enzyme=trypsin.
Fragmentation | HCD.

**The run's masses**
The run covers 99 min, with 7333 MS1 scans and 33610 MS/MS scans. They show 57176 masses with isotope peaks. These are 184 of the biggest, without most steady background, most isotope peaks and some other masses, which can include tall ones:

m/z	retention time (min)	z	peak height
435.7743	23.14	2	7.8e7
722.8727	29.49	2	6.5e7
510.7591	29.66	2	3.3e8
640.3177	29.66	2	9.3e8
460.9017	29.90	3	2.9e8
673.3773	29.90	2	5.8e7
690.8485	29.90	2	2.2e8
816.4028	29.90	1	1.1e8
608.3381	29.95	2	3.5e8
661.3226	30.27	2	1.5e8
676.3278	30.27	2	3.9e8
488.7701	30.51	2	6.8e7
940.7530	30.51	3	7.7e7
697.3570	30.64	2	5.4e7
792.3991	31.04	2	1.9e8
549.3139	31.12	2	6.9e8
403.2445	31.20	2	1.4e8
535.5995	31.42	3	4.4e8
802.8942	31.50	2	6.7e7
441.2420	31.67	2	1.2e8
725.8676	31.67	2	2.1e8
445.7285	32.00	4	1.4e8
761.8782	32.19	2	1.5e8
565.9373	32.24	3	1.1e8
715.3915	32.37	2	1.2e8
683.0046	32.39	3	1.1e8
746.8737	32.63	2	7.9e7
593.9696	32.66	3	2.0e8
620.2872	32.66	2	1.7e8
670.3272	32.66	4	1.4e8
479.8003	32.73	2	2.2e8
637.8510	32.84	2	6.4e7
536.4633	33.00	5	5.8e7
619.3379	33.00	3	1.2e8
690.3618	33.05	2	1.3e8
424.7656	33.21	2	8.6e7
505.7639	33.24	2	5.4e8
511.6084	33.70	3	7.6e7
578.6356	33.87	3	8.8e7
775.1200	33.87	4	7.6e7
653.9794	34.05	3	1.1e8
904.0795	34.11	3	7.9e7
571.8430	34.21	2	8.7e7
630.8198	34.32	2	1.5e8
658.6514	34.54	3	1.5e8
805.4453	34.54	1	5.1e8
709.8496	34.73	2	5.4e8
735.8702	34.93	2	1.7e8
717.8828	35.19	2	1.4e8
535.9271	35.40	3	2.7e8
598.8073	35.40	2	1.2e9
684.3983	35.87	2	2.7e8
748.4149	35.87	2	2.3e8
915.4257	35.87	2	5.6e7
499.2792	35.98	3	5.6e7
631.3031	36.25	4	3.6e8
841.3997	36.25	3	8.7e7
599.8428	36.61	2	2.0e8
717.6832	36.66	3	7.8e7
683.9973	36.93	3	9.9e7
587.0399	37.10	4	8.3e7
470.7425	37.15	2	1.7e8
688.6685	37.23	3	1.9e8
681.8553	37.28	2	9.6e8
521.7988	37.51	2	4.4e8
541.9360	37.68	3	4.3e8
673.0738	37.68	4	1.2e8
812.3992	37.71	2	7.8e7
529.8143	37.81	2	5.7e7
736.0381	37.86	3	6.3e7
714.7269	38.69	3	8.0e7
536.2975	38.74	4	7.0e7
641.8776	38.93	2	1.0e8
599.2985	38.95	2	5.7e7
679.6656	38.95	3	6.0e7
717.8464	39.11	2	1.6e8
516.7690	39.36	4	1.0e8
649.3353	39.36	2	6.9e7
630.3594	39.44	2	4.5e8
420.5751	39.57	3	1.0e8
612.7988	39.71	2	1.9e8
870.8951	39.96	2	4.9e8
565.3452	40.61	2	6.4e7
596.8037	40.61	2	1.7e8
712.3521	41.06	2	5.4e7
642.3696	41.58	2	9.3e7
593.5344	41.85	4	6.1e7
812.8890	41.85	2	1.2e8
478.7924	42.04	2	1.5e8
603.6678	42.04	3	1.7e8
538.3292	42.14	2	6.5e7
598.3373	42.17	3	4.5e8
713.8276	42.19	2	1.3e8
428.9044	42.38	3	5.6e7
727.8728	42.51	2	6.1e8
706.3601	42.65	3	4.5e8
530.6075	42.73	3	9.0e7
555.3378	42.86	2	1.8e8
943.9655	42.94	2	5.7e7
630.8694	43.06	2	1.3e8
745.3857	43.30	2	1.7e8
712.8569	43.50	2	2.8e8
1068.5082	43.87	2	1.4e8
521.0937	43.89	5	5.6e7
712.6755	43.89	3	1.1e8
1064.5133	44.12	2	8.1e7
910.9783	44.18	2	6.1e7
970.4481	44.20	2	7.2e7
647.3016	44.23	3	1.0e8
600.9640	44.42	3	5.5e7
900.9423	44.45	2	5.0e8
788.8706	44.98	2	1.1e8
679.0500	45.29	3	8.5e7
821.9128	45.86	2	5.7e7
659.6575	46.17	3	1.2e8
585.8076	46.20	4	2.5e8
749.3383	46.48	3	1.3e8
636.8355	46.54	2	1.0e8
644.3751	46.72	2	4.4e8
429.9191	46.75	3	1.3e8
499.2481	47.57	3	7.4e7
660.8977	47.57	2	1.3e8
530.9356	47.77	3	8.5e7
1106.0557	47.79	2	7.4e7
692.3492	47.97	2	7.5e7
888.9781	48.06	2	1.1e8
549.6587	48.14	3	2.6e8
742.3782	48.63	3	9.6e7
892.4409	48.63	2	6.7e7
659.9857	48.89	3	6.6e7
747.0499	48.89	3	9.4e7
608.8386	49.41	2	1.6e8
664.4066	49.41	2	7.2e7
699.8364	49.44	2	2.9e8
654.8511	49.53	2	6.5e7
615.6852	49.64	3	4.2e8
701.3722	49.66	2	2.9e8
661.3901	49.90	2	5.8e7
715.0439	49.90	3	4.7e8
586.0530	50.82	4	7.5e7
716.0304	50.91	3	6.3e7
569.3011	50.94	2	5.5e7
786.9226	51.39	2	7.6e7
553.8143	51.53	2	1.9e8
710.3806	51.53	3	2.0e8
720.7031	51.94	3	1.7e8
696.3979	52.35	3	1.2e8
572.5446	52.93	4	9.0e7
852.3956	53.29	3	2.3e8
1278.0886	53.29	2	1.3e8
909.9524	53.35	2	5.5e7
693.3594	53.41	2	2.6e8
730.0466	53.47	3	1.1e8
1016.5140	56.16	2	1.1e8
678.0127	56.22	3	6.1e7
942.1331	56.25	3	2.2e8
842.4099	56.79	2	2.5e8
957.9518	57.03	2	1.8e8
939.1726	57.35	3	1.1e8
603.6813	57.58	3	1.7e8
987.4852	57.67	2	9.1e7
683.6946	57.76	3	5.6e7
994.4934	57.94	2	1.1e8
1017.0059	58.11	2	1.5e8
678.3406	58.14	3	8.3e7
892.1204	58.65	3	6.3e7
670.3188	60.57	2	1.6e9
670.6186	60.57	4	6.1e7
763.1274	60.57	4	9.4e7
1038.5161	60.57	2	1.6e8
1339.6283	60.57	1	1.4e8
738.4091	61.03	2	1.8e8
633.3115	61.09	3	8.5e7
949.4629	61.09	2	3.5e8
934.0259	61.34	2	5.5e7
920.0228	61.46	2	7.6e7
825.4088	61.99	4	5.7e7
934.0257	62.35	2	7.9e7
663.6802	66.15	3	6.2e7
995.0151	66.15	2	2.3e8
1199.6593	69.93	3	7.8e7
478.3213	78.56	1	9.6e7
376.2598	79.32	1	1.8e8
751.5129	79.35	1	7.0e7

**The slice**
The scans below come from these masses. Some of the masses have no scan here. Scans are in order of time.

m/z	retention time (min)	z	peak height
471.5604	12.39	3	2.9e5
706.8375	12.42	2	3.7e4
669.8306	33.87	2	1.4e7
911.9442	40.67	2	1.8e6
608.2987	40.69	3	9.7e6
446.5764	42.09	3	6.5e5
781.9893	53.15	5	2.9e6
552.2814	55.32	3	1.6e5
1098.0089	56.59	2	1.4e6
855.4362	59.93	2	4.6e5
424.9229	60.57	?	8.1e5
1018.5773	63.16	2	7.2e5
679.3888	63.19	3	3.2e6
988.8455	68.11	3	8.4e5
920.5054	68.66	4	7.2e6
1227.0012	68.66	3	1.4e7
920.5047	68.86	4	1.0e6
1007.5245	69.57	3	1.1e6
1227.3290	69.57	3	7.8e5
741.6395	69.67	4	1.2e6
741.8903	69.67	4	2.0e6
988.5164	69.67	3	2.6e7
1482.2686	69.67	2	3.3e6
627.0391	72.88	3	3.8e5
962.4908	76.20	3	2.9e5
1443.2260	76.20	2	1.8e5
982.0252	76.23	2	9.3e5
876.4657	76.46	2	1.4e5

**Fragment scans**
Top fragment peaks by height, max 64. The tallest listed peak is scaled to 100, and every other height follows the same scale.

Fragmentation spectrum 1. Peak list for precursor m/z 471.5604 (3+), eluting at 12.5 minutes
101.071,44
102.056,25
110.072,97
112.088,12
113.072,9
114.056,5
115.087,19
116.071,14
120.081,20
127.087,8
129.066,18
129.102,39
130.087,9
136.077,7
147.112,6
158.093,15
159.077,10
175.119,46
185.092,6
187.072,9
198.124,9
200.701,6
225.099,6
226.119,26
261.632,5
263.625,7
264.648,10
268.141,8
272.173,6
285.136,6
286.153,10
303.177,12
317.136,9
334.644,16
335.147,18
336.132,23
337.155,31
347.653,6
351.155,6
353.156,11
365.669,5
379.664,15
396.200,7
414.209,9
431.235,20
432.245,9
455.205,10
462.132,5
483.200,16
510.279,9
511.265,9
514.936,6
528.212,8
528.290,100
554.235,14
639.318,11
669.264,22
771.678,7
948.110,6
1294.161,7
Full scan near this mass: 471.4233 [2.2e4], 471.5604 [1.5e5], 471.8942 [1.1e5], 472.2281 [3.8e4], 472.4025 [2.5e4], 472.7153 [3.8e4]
Rank 1: QSHFADAQPQQR
Chance of being right: 90%
Annotated peaks: 175.119 = y1, 303.177 = y2, 431.235 = y3, 528.290 = y4, 264.648 = y4++, 353.156 = b3, 158.093 = y1-NH3, 286.153 = y2-NH3, 414.209 = y3-NH3, 510.279 = y4-H2O, 511.265 = y4-NH3, 639.318 = y5-NH3, 335.147 = b3-H2O, 336.132 = b3-NH3, 483.200 = b4-NH3, 554.235 = b5-NH3, 669.264 = b6-NH3, 334.644 = b6-H2O++, 101.071 = a1, 159.077 = int(AD-CO), 187.072 = int(AD), 198.124 = int(QP-CO), 225.099 = int(SH), 226.119 = int(QP), 285.136 = int(HF), 110.072 = immonium H, 112.088 = immonium R-NH3, 120.081 = immonium F

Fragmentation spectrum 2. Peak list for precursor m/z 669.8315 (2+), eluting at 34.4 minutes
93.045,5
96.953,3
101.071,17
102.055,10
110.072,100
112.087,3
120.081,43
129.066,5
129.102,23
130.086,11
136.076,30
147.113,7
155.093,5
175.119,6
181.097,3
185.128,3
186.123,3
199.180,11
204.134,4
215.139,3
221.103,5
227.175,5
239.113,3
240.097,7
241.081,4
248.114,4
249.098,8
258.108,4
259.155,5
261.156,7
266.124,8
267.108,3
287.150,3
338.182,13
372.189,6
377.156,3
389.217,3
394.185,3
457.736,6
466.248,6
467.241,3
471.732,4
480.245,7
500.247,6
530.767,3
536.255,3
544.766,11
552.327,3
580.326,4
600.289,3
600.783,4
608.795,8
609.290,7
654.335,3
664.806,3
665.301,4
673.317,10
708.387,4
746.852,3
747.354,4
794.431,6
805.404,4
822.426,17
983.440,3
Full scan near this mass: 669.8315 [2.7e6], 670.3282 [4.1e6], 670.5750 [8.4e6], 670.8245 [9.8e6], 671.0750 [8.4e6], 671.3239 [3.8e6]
Rank 1: LLESLSQDDYR
Chance of being right: 90%
Annotated peaks: 175.119 = y1, 338.182 = y2, 983.440 = y8, 227.175 = b2, 199.180 = a2, 101.071 = immonium Q, 102.055 = immonium E, 112.087 = immonium R-NH3, 136.076 = immonium Y

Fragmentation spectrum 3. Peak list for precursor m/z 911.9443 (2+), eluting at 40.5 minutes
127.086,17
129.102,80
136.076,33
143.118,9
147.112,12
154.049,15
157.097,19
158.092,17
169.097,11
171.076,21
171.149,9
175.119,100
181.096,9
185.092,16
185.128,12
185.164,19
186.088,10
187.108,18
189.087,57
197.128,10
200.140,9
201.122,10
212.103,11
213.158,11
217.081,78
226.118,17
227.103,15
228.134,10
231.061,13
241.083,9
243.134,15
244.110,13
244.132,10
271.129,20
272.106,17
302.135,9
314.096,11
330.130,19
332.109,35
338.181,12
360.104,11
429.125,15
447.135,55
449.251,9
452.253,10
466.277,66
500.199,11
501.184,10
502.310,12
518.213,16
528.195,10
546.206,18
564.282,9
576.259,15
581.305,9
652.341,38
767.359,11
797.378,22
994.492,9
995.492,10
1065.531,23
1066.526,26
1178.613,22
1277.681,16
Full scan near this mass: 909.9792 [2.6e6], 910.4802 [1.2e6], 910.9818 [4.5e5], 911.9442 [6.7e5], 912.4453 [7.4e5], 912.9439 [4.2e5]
Rank 1: SEDDVVIANLDADKYR
Chance of being right: 99%
Annotated peaks: 175.119 = y1, 338.181 = y2, 466.277 = y3, 581.305 = y4, 652.341 = y5, 994.492 = y8, 1065.531 = y9, 1178.613 = y10, 1277.681 = y11, 217.081 = b2, 332.109 = b3, 447.135 = b4, 546.206 = b5, 158.092 = y1-NH3, 449.251 = y3-NH3, 564.282 = y4-NH3, 314.096 = b3-H2O, 429.125 = b4-H2O, 528.195 = b5-H2O, 189.087 = a2, 518.213 = a5, 185.128 = int(IA), 185.164 = int(VI-CO), 186.088 = int(AN), 200.140 = int(NL-CO), 213.158 = int(VI), 228.134 = int(NL), 231.061 = int(DD), 330.130 = int(DDV), 360.104 = int(EDD), 136.076 = immonium Y, 995.492 = y8 isotope, 1066.526 = y9 isotope

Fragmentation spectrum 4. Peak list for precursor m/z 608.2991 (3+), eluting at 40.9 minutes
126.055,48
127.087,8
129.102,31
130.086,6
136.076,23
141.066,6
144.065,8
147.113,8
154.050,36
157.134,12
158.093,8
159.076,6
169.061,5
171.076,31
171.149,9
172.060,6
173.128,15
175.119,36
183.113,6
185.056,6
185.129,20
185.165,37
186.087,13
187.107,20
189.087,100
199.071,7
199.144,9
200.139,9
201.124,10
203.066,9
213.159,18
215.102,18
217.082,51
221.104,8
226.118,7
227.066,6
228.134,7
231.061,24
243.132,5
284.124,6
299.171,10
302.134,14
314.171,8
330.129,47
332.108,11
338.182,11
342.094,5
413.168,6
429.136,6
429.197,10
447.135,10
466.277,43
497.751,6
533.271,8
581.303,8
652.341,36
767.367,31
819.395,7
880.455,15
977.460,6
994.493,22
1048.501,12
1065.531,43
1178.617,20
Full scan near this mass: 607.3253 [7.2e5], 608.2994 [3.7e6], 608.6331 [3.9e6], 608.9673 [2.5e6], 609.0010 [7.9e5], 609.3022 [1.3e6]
The same neutral mass as scan 3, at another charge and at about the same time. Shared peaks include that scan's y1, y2, y3, y4, y5, y8, y9 and y10.
Rank 1: SEDDVVIANLDADKYR
Chance of being right: 99%
Annotated peaks: 175.119 = y1, 338.182 = y2, 466.277 = y3, 581.303 = y4, 652.341 = y5, 767.367 = y6, 880.455 = y7, 994.493 = y8, 497.751 = y8++, 1065.531 = y9, 533.271 = y9++, 1178.617 = y10, 217.082 = b2, 332.108 = b3, 447.135 = b4, 158.093 = y1-NH3, 977.460 = y8-NH3, 1048.501 = y9-NH3, 199.071 = b2-H2O, 189.087 = a2, 157.134 = int(IA-CO), 171.149 = int(VV-CO), 185.129 = int(IA), 185.165 = int(VI-CO), 186.087 = int(AN), 187.107 = int(DV-CO), 199.144 = int(VV), 200.139 = int(NL-CO), 203.066 = int(DD-CO), 213.159 = int(VI), 215.102 = int(DV), 228.134 = int(NL), 231.061 = int(DD), 299.171 = int(IAN), 314.171 = int(DVV), 330.129 = int(DDV), 429.197 = int(DDVV), 136.076 = immonium Y

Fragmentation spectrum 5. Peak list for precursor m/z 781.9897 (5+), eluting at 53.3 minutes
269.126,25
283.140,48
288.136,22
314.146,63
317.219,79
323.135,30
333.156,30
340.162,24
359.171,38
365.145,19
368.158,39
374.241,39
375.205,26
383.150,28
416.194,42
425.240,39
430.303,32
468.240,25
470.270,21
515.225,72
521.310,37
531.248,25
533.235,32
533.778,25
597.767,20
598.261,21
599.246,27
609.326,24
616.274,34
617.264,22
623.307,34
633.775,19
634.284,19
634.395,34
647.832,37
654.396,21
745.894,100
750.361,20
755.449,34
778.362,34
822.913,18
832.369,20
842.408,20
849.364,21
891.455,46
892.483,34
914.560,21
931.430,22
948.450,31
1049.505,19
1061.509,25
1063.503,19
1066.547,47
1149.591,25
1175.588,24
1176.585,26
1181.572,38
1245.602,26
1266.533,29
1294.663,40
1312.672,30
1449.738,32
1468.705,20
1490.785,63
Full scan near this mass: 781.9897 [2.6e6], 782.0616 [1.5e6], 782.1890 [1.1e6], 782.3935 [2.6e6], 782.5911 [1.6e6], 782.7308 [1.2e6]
Rank 1: DAANFTSQVIIM(+15.99)NHPGQIGNGYAPVLDC(+71.04)HTSHIAVK
Chance of being right: 25%
Not ruled out: DAANFTSQVIIMNHP(+15.99)GQIGNGYAPVLDC(+71.04)HTSHIAVK [15%]; something else [60%]
The doubt is over which residue is modified.
Annotated peaks, assuming the first: 317.219 = y3, 430.303 = y4, 654.396 = y6, 755.449 = y7, 1066.547 = y9, 533.778 = y9++, 1181.572 = y10, 1294.663 = y11, 647.832 = y11++, 1490.785 = y13, 745.894 = y13++, 891.455 = y16++, 283.140 = int(PGQ), 333.156 = int(ANF), 425.240 = int(PVLD)

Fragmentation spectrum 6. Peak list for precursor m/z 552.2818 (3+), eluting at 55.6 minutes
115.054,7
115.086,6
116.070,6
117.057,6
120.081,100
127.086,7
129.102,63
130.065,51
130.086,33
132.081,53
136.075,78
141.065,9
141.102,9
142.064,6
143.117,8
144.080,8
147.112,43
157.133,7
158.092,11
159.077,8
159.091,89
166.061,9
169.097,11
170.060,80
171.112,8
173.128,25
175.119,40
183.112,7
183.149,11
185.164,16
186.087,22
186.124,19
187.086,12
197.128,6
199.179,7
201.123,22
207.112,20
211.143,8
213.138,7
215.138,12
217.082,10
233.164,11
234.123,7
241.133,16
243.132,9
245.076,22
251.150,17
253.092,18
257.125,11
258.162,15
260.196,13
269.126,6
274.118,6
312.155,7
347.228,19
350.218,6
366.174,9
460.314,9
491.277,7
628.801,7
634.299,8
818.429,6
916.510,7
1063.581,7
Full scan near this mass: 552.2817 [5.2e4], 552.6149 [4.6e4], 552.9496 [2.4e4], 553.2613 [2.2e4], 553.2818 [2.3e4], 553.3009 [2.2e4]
Rank 1: WVLHDWNDELSLK
Chance of being right: 99%
Annotated peaks: 147.112 = y1, 260.196 = y2, 347.228 = y3, 460.314 = y4, 818.429 = y7, 628.801 = y10++, 129.102 = y1-H2O, 130.086 = y1-NH3, 258.162 = a2, 159.091 = immonium W

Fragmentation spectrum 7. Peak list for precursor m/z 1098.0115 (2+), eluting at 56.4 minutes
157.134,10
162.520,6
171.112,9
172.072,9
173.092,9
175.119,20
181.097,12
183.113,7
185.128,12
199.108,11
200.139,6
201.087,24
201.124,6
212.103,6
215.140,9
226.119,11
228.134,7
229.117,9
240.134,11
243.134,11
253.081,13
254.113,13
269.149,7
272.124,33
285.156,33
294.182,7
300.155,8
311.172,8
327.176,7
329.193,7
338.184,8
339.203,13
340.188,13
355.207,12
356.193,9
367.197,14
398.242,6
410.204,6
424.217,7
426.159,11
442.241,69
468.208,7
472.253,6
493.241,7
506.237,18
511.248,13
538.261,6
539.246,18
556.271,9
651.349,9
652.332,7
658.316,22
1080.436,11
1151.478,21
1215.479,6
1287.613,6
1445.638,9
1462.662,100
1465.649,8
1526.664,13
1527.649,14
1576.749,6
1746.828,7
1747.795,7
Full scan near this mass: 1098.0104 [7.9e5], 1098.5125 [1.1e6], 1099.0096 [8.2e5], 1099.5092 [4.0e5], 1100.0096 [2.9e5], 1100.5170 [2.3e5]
Rank 1: EAALGNIPTIAFC(+57.02)DTDSPM(+15.99)R
Chance of being right: 90%
Annotated peaks: 175.119 = y1, 506.237 = y4, 1215.479 = y10, 1526.664 = y13, 201.087 = b2, 272.124 = b3, 556.271 = b6, 355.207 = y3-CH4SO, 442.241 = y4-CH4SO, 658.316 = y6-CH4SO, 1080.436 = y9-CH4SO, 1151.478 = y10-CH4SO, 1462.662 = y13-CH4SO, 254.113 = b3-H2O, 367.197 = b4-H2O, 424.217 = b5-H2O, 538.261 = b6-H2O, 539.246 = b6-NH3, 651.349 = b7-H2O, 652.332 = b7-NH3, 173.092 = a2, 285.156 = int(LGN), 356.193 = int(ALGN), 398.242 = int(LGNI)

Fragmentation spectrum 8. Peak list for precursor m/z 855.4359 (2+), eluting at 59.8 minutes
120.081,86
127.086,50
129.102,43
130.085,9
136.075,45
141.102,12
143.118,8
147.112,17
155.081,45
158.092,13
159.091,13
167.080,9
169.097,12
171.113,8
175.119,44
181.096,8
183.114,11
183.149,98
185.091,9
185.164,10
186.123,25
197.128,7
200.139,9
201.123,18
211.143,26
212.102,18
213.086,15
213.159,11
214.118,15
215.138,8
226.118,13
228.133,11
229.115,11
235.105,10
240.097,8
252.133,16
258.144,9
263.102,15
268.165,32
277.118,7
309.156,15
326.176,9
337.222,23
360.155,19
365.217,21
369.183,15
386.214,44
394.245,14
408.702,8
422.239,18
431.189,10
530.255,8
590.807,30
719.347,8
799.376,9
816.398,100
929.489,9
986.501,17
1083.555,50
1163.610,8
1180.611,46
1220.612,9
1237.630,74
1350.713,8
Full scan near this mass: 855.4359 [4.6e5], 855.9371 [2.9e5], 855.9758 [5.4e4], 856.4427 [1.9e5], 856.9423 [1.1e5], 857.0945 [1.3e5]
Rank 1: FDPIGPPGLPGFEPNR
Chance of being right: 99%
Annotated peaks: 175.119 = y1, 386.214 = y3, 719.347 = y6, 816.398 = y7, 929.489 = y8, 986.501 = y9, 1083.555 = y10, 1180.611 = y11, 590.807 = y11++, 1237.630 = y12, 1350.713 = y13, 263.102 = b2, 360.155 = b3, 530.255 = b5, 158.092 = y1-NH3, 369.183 = y3-NH3, 799.376 = y7-NH3, 1220.612 = y12-NH3, 235.105 = a2, 127.086 = int(GP-CO), 143.118 = int(IG-CO), 155.081 = int(GP), 171.113 = int(IG), 183.149 = int(PI-CO), 185.091 = int(DP-CO), 211.143 = int(PI), 212.102 = int(PN), 213.086 = int(DP), 252.133 = int(GPP), 268.165 = int(PIG), 277.118 = int(FE), 309.156 = int(GPPG), 365.217 = int(PIGP), 422.239 = int(PGLPG), 431.189 = int(PGFE), 120.081 = immonium F

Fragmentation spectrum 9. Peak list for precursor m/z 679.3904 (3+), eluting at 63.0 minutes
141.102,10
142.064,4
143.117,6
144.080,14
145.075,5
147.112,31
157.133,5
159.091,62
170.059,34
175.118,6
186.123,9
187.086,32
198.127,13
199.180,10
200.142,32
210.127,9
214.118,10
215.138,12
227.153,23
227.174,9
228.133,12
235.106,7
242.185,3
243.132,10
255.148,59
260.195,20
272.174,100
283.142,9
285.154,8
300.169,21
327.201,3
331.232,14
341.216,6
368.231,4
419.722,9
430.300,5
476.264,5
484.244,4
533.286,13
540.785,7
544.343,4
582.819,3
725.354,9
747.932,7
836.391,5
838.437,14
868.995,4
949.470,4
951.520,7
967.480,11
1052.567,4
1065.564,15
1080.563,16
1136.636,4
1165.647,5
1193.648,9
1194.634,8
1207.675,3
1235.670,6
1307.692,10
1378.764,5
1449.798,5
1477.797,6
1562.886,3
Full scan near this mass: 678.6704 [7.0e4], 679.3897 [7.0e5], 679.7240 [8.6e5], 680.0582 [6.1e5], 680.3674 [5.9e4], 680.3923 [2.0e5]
Rank 1: WILEPADRDAVLINVAIK
Chance of being right: 90%
Annotated peaks: 147.112 = y1, 260.195 = y2, 331.232 = y3, 430.300 = y4, 544.343 = y5, 747.932 = y14++, 868.995 = y16++, 300.169 = b2, 242.185 = y2-H2O, 272.174 = a2, 285.154 = int(NVA), 327.201 = int(INV), 341.216 = int(LIN), 159.091 = immonium W

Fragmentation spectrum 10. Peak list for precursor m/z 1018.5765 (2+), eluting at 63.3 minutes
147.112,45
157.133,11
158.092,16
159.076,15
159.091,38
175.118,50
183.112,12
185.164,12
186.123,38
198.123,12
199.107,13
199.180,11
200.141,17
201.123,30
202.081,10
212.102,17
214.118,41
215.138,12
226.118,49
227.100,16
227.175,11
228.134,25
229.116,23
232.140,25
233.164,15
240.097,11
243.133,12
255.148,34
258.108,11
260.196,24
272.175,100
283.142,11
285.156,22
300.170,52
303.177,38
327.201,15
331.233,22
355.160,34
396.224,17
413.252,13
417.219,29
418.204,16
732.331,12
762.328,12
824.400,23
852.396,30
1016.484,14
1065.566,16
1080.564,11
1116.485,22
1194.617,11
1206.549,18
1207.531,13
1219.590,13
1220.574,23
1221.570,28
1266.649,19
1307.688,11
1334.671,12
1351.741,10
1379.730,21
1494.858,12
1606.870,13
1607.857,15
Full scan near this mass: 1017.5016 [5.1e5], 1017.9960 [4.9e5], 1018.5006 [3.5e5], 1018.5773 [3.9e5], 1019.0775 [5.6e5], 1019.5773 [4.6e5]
The same neutral mass as scan 9, at another charge and at about the same time. Recurring here: scan 9's b2, y1, y2 and y3.
Rank 1: WILEPADRDAVLINVAIK
Chance of being right: 99%
Annotated peaks: 147.112 = y1, 260.196 = y2, 331.233 = y3, 1494.858 = y14, 300.170 = b2, 413.252 = b3, 1266.649 = b11, 1379.730 = b12, 272.175 = a2, 1351.741 = a12, 285.156 = int(NVA), 327.201 = int(INV), 159.091 = immonium W

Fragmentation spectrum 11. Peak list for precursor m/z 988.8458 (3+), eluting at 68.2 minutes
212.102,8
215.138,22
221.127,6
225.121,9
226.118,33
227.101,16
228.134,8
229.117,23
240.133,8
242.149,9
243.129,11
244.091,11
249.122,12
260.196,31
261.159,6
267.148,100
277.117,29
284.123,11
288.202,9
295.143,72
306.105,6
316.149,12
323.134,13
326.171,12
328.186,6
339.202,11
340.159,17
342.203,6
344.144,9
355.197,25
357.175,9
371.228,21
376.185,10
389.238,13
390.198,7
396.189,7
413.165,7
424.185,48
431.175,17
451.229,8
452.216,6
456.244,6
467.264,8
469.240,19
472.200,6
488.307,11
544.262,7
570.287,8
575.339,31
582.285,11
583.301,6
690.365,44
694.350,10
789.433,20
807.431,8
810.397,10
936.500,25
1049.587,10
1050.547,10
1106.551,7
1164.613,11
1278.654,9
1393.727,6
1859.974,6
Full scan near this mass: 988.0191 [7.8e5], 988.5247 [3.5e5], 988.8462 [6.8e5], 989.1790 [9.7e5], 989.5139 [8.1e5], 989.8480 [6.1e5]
Rank 1: FFEITPEKNPQLQDLDIFVN(+0.98)SVEIK
Chance of being right: 99%
Annotated peaks: 260.196 = y2, 389.238 = y3, 488.307 = y4, 575.339 = y5, 690.365 = y6, 789.433 = y7, 936.500 = y8, 1049.587 = y9, 1164.613 = y10, 295.143 = b2, 424.185 = b3, 1106.551 = b9, 371.228 = y3-H2O, 267.148 = a2, 396.189 = a3, 212.102 = int(NP), 215.138 = int(IT), 226.118 = int(PQ), 227.101 = int(PE), 229.117 = int(DL), 242.149 = int(QL), 244.091 = int(QD), 249.122 = int(FE-CO), 261.159 = int(IF), 277.117 = int(FE), 316.149 = int(SVE), 339.202 = int(PQL), 340.159 = int(NPQ), 342.203 = int(LDI), 344.144 = int(DLD), 355.197 = int(PEK), 357.175 = int(LQD), 376.185 = int(DIF), 390.198 = int(FEI), 431.175 = int(N(+0.98)SVE), 456.244 = int(TPEK), 469.240 = int(PEKN), 472.200 = int(QDLD), 582.285 = int(PQLQD), 694.350 = int(PEKNPQ)

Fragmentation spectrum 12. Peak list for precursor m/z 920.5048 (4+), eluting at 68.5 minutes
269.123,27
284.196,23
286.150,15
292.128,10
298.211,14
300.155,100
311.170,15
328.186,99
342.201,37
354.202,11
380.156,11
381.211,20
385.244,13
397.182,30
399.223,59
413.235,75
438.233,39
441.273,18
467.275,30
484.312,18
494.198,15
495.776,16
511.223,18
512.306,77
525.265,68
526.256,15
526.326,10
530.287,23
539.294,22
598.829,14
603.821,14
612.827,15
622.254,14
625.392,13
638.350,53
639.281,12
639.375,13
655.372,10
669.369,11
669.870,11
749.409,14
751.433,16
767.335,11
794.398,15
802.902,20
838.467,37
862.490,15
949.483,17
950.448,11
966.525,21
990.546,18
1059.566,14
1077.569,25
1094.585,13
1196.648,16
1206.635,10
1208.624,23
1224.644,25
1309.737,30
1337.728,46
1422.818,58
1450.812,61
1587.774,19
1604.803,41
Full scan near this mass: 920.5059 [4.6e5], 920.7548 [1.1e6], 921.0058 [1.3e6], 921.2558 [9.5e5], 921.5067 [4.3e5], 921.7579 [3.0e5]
Rank 1: VLDLAIPVNRPGQIQSFLLPGNQNQQSILSGFSK
Chance of being right: 90%
Annotated peaks: 381.211 = y3, 438.233 = y4, 525.265 = y5, 638.350 = y6, 751.433 = y7, 838.467 = y8, 966.525 = y9, 1094.585 = y10, 1208.624 = y11, 1604.803 = y15, 802.902 = y15++, 328.186 = b3, 441.273 = b4, 512.306 = b5, 625.392 = b6, 1587.774 = y15-NH3, 794.398 = y15-NH3++, 484.312 = a5, 269.123 = int(PGN), 292.128 = int(SGF), 298.211 = int(LAI), 300.155 = int(DLA), 311.170 = int(PVN), 342.201 = int(LDL), 397.182 = int(PGNQ), 413.235 = int(LDLA), 467.275 = int(PVNR), 511.223 = int(PGNQN), 639.281 = int(PGNQNQ)

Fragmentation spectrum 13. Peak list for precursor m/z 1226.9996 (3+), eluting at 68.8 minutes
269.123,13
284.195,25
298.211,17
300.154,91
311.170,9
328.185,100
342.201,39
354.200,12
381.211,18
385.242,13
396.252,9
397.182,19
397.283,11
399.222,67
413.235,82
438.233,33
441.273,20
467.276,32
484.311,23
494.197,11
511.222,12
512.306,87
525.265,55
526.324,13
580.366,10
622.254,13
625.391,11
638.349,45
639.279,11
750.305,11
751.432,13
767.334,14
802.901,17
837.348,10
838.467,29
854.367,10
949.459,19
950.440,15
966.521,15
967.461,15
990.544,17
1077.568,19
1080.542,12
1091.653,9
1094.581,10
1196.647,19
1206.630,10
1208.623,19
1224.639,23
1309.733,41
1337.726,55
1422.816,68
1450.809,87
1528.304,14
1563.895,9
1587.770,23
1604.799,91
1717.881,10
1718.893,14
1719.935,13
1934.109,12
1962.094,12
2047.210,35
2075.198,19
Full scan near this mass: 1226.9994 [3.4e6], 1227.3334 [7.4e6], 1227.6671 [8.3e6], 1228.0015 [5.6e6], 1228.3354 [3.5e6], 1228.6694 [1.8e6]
Same neutral mass as scan 12, in a different charge state and at about the same time. Shared peaks include scan 12's y6, y7, y8, y9, y10, y11, y15 and y15++.
Rank 1: VLDLAIPVNRPGQIQSFLLPGNQNQQSILSGFSK
Chance of being right: 90%
Annotated peaks: 381.211 = y3, 438.233 = y4, 525.265 = y5, 638.349 = y6, 751.432 = y7, 838.467 = y8, 966.521 = y9, 1094.581 = y10, 1208.623 = y11, 1604.799 = y15, 802.901 = y15++, 1717.881 = y16, 328.185 = b3, 441.273 = b4, 512.306 = b5, 625.391 = b6, 1091.653 = b10, 1962.094 = b18, 2075.198 = b19, 1587.770 = y15-NH3, 484.311 = a5, 1934.109 = a18, 2047.210 = a19, 269.123 = int(PGN), 298.211 = int(LAI), 300.154 = int(DLA), 311.170 = int(PVN), 342.201 = int(LDL), 397.182 = int(PGNQ), 413.235 = int(LDLA), 511.222 = int(PGNQN), 639.279 = int(PGNQNQ), 1718.893 = y16 isotope

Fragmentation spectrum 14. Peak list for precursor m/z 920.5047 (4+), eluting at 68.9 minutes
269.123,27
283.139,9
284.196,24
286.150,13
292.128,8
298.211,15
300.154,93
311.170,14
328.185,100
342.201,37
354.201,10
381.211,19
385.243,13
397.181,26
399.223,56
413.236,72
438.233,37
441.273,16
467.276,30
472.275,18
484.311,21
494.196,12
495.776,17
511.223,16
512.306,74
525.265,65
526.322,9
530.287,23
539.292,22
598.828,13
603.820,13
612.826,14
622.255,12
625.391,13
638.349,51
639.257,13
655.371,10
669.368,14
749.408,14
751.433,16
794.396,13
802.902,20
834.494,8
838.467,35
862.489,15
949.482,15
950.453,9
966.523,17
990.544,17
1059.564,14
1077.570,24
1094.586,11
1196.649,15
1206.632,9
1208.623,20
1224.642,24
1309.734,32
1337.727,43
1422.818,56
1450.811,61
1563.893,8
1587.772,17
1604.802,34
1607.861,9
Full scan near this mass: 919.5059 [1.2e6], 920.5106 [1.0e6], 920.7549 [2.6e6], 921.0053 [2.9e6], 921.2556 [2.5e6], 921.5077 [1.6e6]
The same precursor as scan 12 and at about the same time. Recurring here: that scan's y6, y7, y8, y9, y10, y11, y15 and y15++.
Rank 1: VLDLAIPVNRPGQIQSFLLPGNQNQQSILSGFSK
Chance of being right: 90%
Annotated peaks: 381.211 = y3, 438.233 = y4, 525.265 = y5, 638.349 = y6, 751.433 = y7, 838.467 = y8, 966.523 = y9, 1094.586 = y10, 1208.623 = y11, 1604.802 = y15, 802.902 = y15++, 328.185 = b3, 441.273 = b4, 512.306 = b5, 625.391 = b6, 1587.772 = y15-NH3, 794.396 = y15-NH3++, 484.311 = a5, 269.123 = int(PGN), 283.139 = int(PGQ), 292.128 = int(SGF), 298.211 = int(LAI), 300.154 = int(DLA), 311.170 = int(PVN), 342.201 = int(LDL), 397.181 = int(PGNQ), 413.236 = int(LDLA), 511.223 = int(PGNQN)

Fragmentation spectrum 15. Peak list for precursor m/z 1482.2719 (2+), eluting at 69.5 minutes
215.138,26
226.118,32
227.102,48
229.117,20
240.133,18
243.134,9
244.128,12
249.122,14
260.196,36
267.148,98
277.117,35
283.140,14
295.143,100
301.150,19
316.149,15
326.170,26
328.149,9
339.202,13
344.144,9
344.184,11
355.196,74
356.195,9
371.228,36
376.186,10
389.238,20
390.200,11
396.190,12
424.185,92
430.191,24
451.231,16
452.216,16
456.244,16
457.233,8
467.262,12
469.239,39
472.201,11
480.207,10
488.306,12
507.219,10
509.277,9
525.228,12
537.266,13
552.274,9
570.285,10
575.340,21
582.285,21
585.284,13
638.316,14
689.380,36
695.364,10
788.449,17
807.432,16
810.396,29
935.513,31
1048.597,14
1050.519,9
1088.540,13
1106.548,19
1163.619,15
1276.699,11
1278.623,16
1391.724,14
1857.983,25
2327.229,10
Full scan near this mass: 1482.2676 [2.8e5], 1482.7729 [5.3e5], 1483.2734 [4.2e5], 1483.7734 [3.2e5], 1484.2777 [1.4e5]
Compared with scan 11, this peptide measures about 0.99 Da lighter. The peaks in common include that scan's b2, b3, b9, y2, y3, y4 and y5. Moved by the same mass: scan 11's y6 to 689.380, y7 to 788.449, y8 to 935.513, y9 to 1048.597, y10 to 1163.619.
Rank 1: FFEITPEKNPQLQDLDIFVNSVEIK
Chance of being right: 99%
Annotated peaks: 260.196 = y2, 389.238 = y3, 488.306 = y4, 575.340 = y5, 689.380 = y6, 788.449 = y7, 935.513 = y8, 1048.597 = y9, 1163.619 = y10, 1276.699 = y11, 1391.724 = y12, 1857.983 = y16, 295.143 = b2, 424.185 = b3, 537.266 = b4, 638.316 = b5, 1106.548 = b9, 1088.540 = b18++, 371.228 = y3-H2O, 267.148 = a2, 396.190 = a3, 509.277 = a4, 215.138 = int(IT), 226.118 = int(PQ), 227.102 = int(PE), 229.117 = int(DL), 243.134 = int(EI), 249.122 = int(FE-CO), 277.117 = int(FE), 283.140 = int(VNS-H2O), 301.150 = int(VNS), 316.149 = int(SVE), 328.149 = int(TPE), 339.202 = int(PQL), 344.144 = int(DLD), 355.196 = int(PEK), 376.186 = int(DIF), 390.200 = int(FEI), 430.191 = int(NSVE), 456.244 = int(TPEK), 467.262 = int(PQLQ), 469.239 = int(PEKN), 472.201 = int(QDLD), 582.285 = int(PQLQD), 695.364 = int(PQLQDL)

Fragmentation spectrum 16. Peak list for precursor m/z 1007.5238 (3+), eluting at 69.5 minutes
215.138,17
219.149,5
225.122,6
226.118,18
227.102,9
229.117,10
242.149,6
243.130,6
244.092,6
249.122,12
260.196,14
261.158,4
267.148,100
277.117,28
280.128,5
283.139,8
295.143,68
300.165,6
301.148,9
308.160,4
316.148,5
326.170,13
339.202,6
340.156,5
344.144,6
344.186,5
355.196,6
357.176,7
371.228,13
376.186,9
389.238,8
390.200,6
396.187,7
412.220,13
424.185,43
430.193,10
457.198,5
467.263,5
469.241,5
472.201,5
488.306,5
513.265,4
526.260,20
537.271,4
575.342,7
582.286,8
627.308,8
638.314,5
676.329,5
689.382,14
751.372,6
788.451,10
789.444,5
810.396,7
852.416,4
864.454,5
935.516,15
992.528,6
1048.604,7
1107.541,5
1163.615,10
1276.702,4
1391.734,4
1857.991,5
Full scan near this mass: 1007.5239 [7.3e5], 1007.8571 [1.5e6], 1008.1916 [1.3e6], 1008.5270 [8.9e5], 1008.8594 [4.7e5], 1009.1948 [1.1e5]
Rank 1: not identified

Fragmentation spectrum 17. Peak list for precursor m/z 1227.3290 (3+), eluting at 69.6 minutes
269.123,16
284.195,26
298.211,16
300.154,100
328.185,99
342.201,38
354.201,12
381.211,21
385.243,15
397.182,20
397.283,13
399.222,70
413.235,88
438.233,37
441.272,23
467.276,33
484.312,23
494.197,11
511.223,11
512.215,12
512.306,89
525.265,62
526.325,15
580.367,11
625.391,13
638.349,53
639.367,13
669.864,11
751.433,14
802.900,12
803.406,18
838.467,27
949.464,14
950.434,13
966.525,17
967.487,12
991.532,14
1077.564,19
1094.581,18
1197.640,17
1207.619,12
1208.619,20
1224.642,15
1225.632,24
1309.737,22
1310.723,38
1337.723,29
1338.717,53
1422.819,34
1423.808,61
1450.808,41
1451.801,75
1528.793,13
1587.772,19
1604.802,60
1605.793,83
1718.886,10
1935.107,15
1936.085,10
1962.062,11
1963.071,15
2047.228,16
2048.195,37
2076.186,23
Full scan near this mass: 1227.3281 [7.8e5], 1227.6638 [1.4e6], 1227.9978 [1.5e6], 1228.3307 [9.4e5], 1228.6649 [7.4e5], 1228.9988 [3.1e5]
Rank 1: VLDLAIPVN(+0.98)RPGQIQSFLLPGNQNQQSILSGFSK
Chance of being right: 30%
Not ruled out: VLDLAIPVNRPGQIQ(+0.98)SFLLPGNQNQQSILSGFSK [30%]; VLDLAIPVNRPGQ(+0.98)IQSFLLPGNQNQQSILSGFSK [20%]; something else [20%]
The doubt is over which residue is modified.
Annotated peaks, assuming the first: 381.211 = y3, 438.233 = y4, 525.265 = y5, 638.349 = y6, 751.433 = y7, 838.467 = y8, 966.525 = y9, 1094.581 = y10, 1208.619 = y11, 1604.802 = y15, 802.900 = y15++, 328.185 = b3, 441.272 = b4, 512.306 = b5, 625.391 = b6, 2076.186 = b19, 1077.564 = y10-NH3, 1587.772 = y15-NH3, 484.312 = a5, 2048.195 = a19, 269.123 = int(PGN), 298.211 = int(LAI), 300.154 = int(DLA), 342.201 = int(LDL), 397.182 = int(PGNQ), 413.235 = int(LDLA), 511.223 = int(PGNQN), 803.406 = y15++ isotope, 1605.793 = y15 isotope

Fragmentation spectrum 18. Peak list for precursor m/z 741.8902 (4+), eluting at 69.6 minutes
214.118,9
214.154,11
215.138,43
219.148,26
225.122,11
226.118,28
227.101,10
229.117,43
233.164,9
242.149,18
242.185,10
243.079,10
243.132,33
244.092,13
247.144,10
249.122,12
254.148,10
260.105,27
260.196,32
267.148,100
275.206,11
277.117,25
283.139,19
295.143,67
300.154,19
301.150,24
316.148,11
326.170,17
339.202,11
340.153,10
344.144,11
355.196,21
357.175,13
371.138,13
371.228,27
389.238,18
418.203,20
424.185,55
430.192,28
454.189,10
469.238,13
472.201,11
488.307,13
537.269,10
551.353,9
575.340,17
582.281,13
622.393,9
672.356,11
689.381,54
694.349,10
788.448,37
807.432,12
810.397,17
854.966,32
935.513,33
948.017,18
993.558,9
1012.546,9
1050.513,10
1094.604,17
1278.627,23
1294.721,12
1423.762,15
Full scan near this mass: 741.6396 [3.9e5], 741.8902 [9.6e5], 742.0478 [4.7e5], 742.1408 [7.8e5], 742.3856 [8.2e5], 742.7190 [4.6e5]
Rank 1: FFEITPEKNPQLQDLDIFVNSVEIK picked at isotope +1
Chance of being right: 85%
Not ruled out: something else [15%]
Annotated peaks: 260.196 = y2, 389.238 = y3, 488.307 = y4, 575.340 = y5, 689.381 = y6, 788.448 = y7, 935.513 = y8, 295.143 = b2, 424.185 = b3, 537.269 = b4, 242.185 = y2-H2O, 371.228 = y3-H2O, 672.356 = y6-NH3, 267.148 = a2, 283.139 = int(VNS-H2O), 301.150 = int(VNS), 316.148 = int(SVE), 339.202 = int(PQL), 344.144 = int(DLD), 355.196 = int(PEK), 357.175 = int(LQD), 430.192 = int(NSVE), 469.238 = int(PEKN), 472.201 = int(QDLD), 694.349 = int(PEKNPQ)

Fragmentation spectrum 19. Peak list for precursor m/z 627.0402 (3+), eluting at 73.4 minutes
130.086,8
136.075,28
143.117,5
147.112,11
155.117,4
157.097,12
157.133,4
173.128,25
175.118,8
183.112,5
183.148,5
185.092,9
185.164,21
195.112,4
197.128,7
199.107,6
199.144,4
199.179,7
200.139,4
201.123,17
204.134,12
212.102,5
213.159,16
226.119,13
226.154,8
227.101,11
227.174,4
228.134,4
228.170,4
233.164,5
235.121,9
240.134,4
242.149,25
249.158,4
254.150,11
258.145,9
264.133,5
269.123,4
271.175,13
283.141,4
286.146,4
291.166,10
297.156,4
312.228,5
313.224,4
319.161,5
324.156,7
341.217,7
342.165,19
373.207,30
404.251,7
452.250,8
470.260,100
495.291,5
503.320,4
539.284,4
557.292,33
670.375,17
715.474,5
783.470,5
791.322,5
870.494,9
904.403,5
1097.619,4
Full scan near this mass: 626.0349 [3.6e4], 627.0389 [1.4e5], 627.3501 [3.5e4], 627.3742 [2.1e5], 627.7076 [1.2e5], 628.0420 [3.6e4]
Rank 1: unassigned

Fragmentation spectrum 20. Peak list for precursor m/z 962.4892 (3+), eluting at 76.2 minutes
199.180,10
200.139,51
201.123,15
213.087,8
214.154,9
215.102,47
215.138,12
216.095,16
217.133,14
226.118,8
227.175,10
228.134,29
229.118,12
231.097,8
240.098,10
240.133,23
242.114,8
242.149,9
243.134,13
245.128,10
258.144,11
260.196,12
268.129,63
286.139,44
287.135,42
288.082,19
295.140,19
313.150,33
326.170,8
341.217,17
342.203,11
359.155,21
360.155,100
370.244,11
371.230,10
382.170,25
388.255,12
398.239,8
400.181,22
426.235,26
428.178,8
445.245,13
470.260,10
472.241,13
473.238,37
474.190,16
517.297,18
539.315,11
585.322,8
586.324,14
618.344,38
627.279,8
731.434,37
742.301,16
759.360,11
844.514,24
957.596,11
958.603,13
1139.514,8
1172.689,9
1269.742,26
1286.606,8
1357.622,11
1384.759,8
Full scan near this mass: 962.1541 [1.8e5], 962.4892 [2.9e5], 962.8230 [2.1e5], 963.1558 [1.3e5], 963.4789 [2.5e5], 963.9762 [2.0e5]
Rank 1: (+43.01)-ATANPFDLLGDDVEDPSQLILTEQLK
Chance of being right: 35%
Not ruled out: something else [65%]
Annotated peaks: 260.196 = y2, 388.255 = y3, 517.297 = y4, 618.344 = y5, 731.434 = y6, 844.514 = y7, 957.596 = y8, 1172.689 = y10, 1269.742 = y11, 1384.759 = y12, 216.095 = b2, 287.135 = b3, 370.244 = y3-H2O, 371.230 = y3-NH3, 286.139 = int(LGD), 288.082 = int(GDD), 295.140 = int(PSQ-H2O), 313.150 = int(PSQ), 342.203 = int(DLL), 359.155 = int(TEQ), 360.155 = int(PFD), 426.235 = int(PSQL), 428.178 = int(DPSQ), 472.241 = int(LTEQ), 473.238 = int(PFDL), 539.315 = int(PSQLI), 586.324 = int(PFDLL), 958.603 = y8 isotope

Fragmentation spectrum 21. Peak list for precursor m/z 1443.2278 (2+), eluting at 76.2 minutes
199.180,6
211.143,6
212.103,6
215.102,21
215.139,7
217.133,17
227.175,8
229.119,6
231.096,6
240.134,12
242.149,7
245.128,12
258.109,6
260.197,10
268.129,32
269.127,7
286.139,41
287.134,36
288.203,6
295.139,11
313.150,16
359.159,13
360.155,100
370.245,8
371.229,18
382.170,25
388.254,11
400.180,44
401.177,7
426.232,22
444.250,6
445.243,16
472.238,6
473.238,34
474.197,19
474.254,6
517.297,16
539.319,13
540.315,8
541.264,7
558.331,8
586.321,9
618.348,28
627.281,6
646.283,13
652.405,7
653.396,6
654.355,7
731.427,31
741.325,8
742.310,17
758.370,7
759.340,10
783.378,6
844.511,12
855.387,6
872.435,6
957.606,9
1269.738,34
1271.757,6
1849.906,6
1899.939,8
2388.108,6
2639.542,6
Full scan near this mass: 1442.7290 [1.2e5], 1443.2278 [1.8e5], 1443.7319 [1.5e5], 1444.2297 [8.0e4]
Rank 1: (+43.01)-ATANPFDLLGDDVEDPSQLILTEQLK
Chance of being right: 35%
Not ruled out: something else [65%]
Annotated peaks: 260.197 = y2, 388.254 = y3, 517.297 = y4, 618.348 = y5, 731.427 = y6, 844.511 = y7, 1269.738 = y11, 1899.939 = y17, 287.134 = b3, 401.177 = b4, 370.245 = y3-H2O, 371.229 = y3-NH3, 269.127 = b3-H2O, 627.281 = b6-H2O, 742.310 = b7-H2O, 286.139 = int(LGD), 295.139 = int(PSQ-H2O), 313.150 = int(PSQ), 360.155 = int(PFD), 426.232 = int(PSQL), 472.238 = int(LTEQ), 473.238 = int(PFDL), 474.197 = int(NPFD), 539.319 = int(PSQLI), 586.321 = int(PFDLL), 652.405 = int(PSQLIL)

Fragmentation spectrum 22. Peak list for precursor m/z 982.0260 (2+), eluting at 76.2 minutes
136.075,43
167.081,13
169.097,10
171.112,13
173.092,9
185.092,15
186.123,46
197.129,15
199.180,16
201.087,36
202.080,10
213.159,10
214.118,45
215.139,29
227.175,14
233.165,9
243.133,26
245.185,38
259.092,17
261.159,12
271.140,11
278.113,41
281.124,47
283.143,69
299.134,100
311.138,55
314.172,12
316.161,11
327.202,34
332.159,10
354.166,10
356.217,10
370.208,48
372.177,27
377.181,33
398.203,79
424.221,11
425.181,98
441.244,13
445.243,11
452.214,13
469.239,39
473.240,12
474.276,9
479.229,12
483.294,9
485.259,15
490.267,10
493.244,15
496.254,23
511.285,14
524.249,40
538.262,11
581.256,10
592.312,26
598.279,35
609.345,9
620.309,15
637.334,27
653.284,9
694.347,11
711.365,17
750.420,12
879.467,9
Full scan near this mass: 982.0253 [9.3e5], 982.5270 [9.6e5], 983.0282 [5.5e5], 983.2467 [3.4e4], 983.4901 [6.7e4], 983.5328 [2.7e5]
Rank 1: FYNVLIEELPSNVAELL
Chance of being right: 45%
Not ruled out: FYNVIIEELPSNVAELL [45%]; something else [10%]
Leucine and isoleucine cannot be told apart here.
Annotated peaks, assuming the first: 245.185 = y2, 311.138 = b2, 425.181 = b3, 524.249 = b4, 637.334 = b5, 750.420 = b6, 879.467 = b7, 227.175 = y2-H2O, 356.217 = y3-H2O, 620.309 = b5-NH3, 283.143 = a2, 496.254 = a4, 281.124 = int(PSN-H2O), 299.134 = int(PSN), 314.172 = int(AEL), 327.202 = int(NVL), 354.166 = int(IEE-H2O), 372.177 = int(IEE), 377.181 = int(YNV), 398.203 = int(PSNV), 469.239 = int(PSNVA), 485.259 = int(LIEE), 490.267 = int(YNVL), 598.279 = int(PSNVAE), 136.075 = immonium Y

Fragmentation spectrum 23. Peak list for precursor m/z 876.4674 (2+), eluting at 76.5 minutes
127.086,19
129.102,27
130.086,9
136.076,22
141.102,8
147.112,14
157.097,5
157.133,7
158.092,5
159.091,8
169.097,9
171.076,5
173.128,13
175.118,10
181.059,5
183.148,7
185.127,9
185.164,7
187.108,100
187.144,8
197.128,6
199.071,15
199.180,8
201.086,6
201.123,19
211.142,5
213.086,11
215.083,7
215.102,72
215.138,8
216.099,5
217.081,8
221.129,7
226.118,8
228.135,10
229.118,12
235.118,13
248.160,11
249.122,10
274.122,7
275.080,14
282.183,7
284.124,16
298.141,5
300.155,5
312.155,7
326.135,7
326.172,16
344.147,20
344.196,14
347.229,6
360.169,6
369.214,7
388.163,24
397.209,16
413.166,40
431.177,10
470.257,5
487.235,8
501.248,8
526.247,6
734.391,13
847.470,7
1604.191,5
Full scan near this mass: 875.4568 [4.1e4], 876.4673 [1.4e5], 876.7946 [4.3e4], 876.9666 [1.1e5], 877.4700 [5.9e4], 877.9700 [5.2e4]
Rank 1: DVESIFTIIC(+57.02)NLVTK
Chance of being right: 99%
Annotated peaks: 147.112 = y1, 248.160 = y2, 347.229 = y3, 734.391 = y6, 847.470 = y7, 215.102 = b2, 344.147 = b3, 431.177 = b4, 129.102 = y1-H2O, 130.086 = y1-NH3, 326.135 = b3-H2O, 413.166 = b4-H2O, 526.247 = b5-H2O, 187.108 = a2, 388.163 = int(IC(+57.02)N), 487.235 = int(C(+57.02)NLV), 501.248 = int(IIC(+57.02)N)

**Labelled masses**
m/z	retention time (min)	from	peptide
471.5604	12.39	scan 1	QSHFADAQPQQR
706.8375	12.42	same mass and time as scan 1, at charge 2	QSHFADAQPQQR
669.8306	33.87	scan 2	LLESLSQDDYR
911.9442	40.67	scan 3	SEDDVVIANLDADKYR
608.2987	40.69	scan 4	SEDDVVIANLDADKYR
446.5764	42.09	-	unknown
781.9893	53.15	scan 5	DAANFTSQVIIM(+15.99)NHPGQIGNGYAPVLDC(+71.04)HTSHIAVK (only a guess)
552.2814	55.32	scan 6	WVLHDWNDELSLK
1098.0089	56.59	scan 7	EAALGNIPTIAFC(+57.02)DTDSPM(+15.99)R
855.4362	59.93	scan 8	FDPIGPPGLPGFEPNR
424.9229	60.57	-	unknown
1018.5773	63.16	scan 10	WILEPADRDAVLINVAIK
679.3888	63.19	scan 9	WILEPADRDAVLINVAIK
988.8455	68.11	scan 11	FFEITPEKNPQLQDLDIFVN(+0.98)SVEIK
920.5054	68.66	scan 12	VLDLAIPVNRPGQIQSFLLPGNQNQQSILSGFSK
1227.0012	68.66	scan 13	VLDLAIPVNRPGQIQSFLLPGNQNQQSILSGFSK
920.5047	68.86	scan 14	VLDLAIPVNRPGQIQSFLLPGNQNQQSILSGFSK
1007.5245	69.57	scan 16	unknown
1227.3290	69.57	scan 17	VLDLAIPVN(+0.98)RPGQIQSFLLPGNQNQQSILSGFSK (site uncertain)
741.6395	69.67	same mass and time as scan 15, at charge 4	FFEITPEKNPQLQDLDIFVNSVEIK
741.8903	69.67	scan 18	FFEITPEKNPQLQDLDIFVNSVEIK picked at isotope +1
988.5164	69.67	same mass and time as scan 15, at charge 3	FFEITPEKNPQLQDLDIFVNSVEIK
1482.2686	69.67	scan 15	FFEITPEKNPQLQDLDIFVNSVEIK
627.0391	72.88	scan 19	unknown
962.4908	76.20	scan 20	(+43.01)-ATANPFDLLGDDVEDPSQLILTEQLK (only a guess)
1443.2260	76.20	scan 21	(+43.01)-ATANPFDLLGDDVEDPSQLILTEQLK (only a guess)
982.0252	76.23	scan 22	FYNVLIEELPSNVAELL (I or L uncertain)
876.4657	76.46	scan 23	DVESIFTIIC(+57.02)NLVTK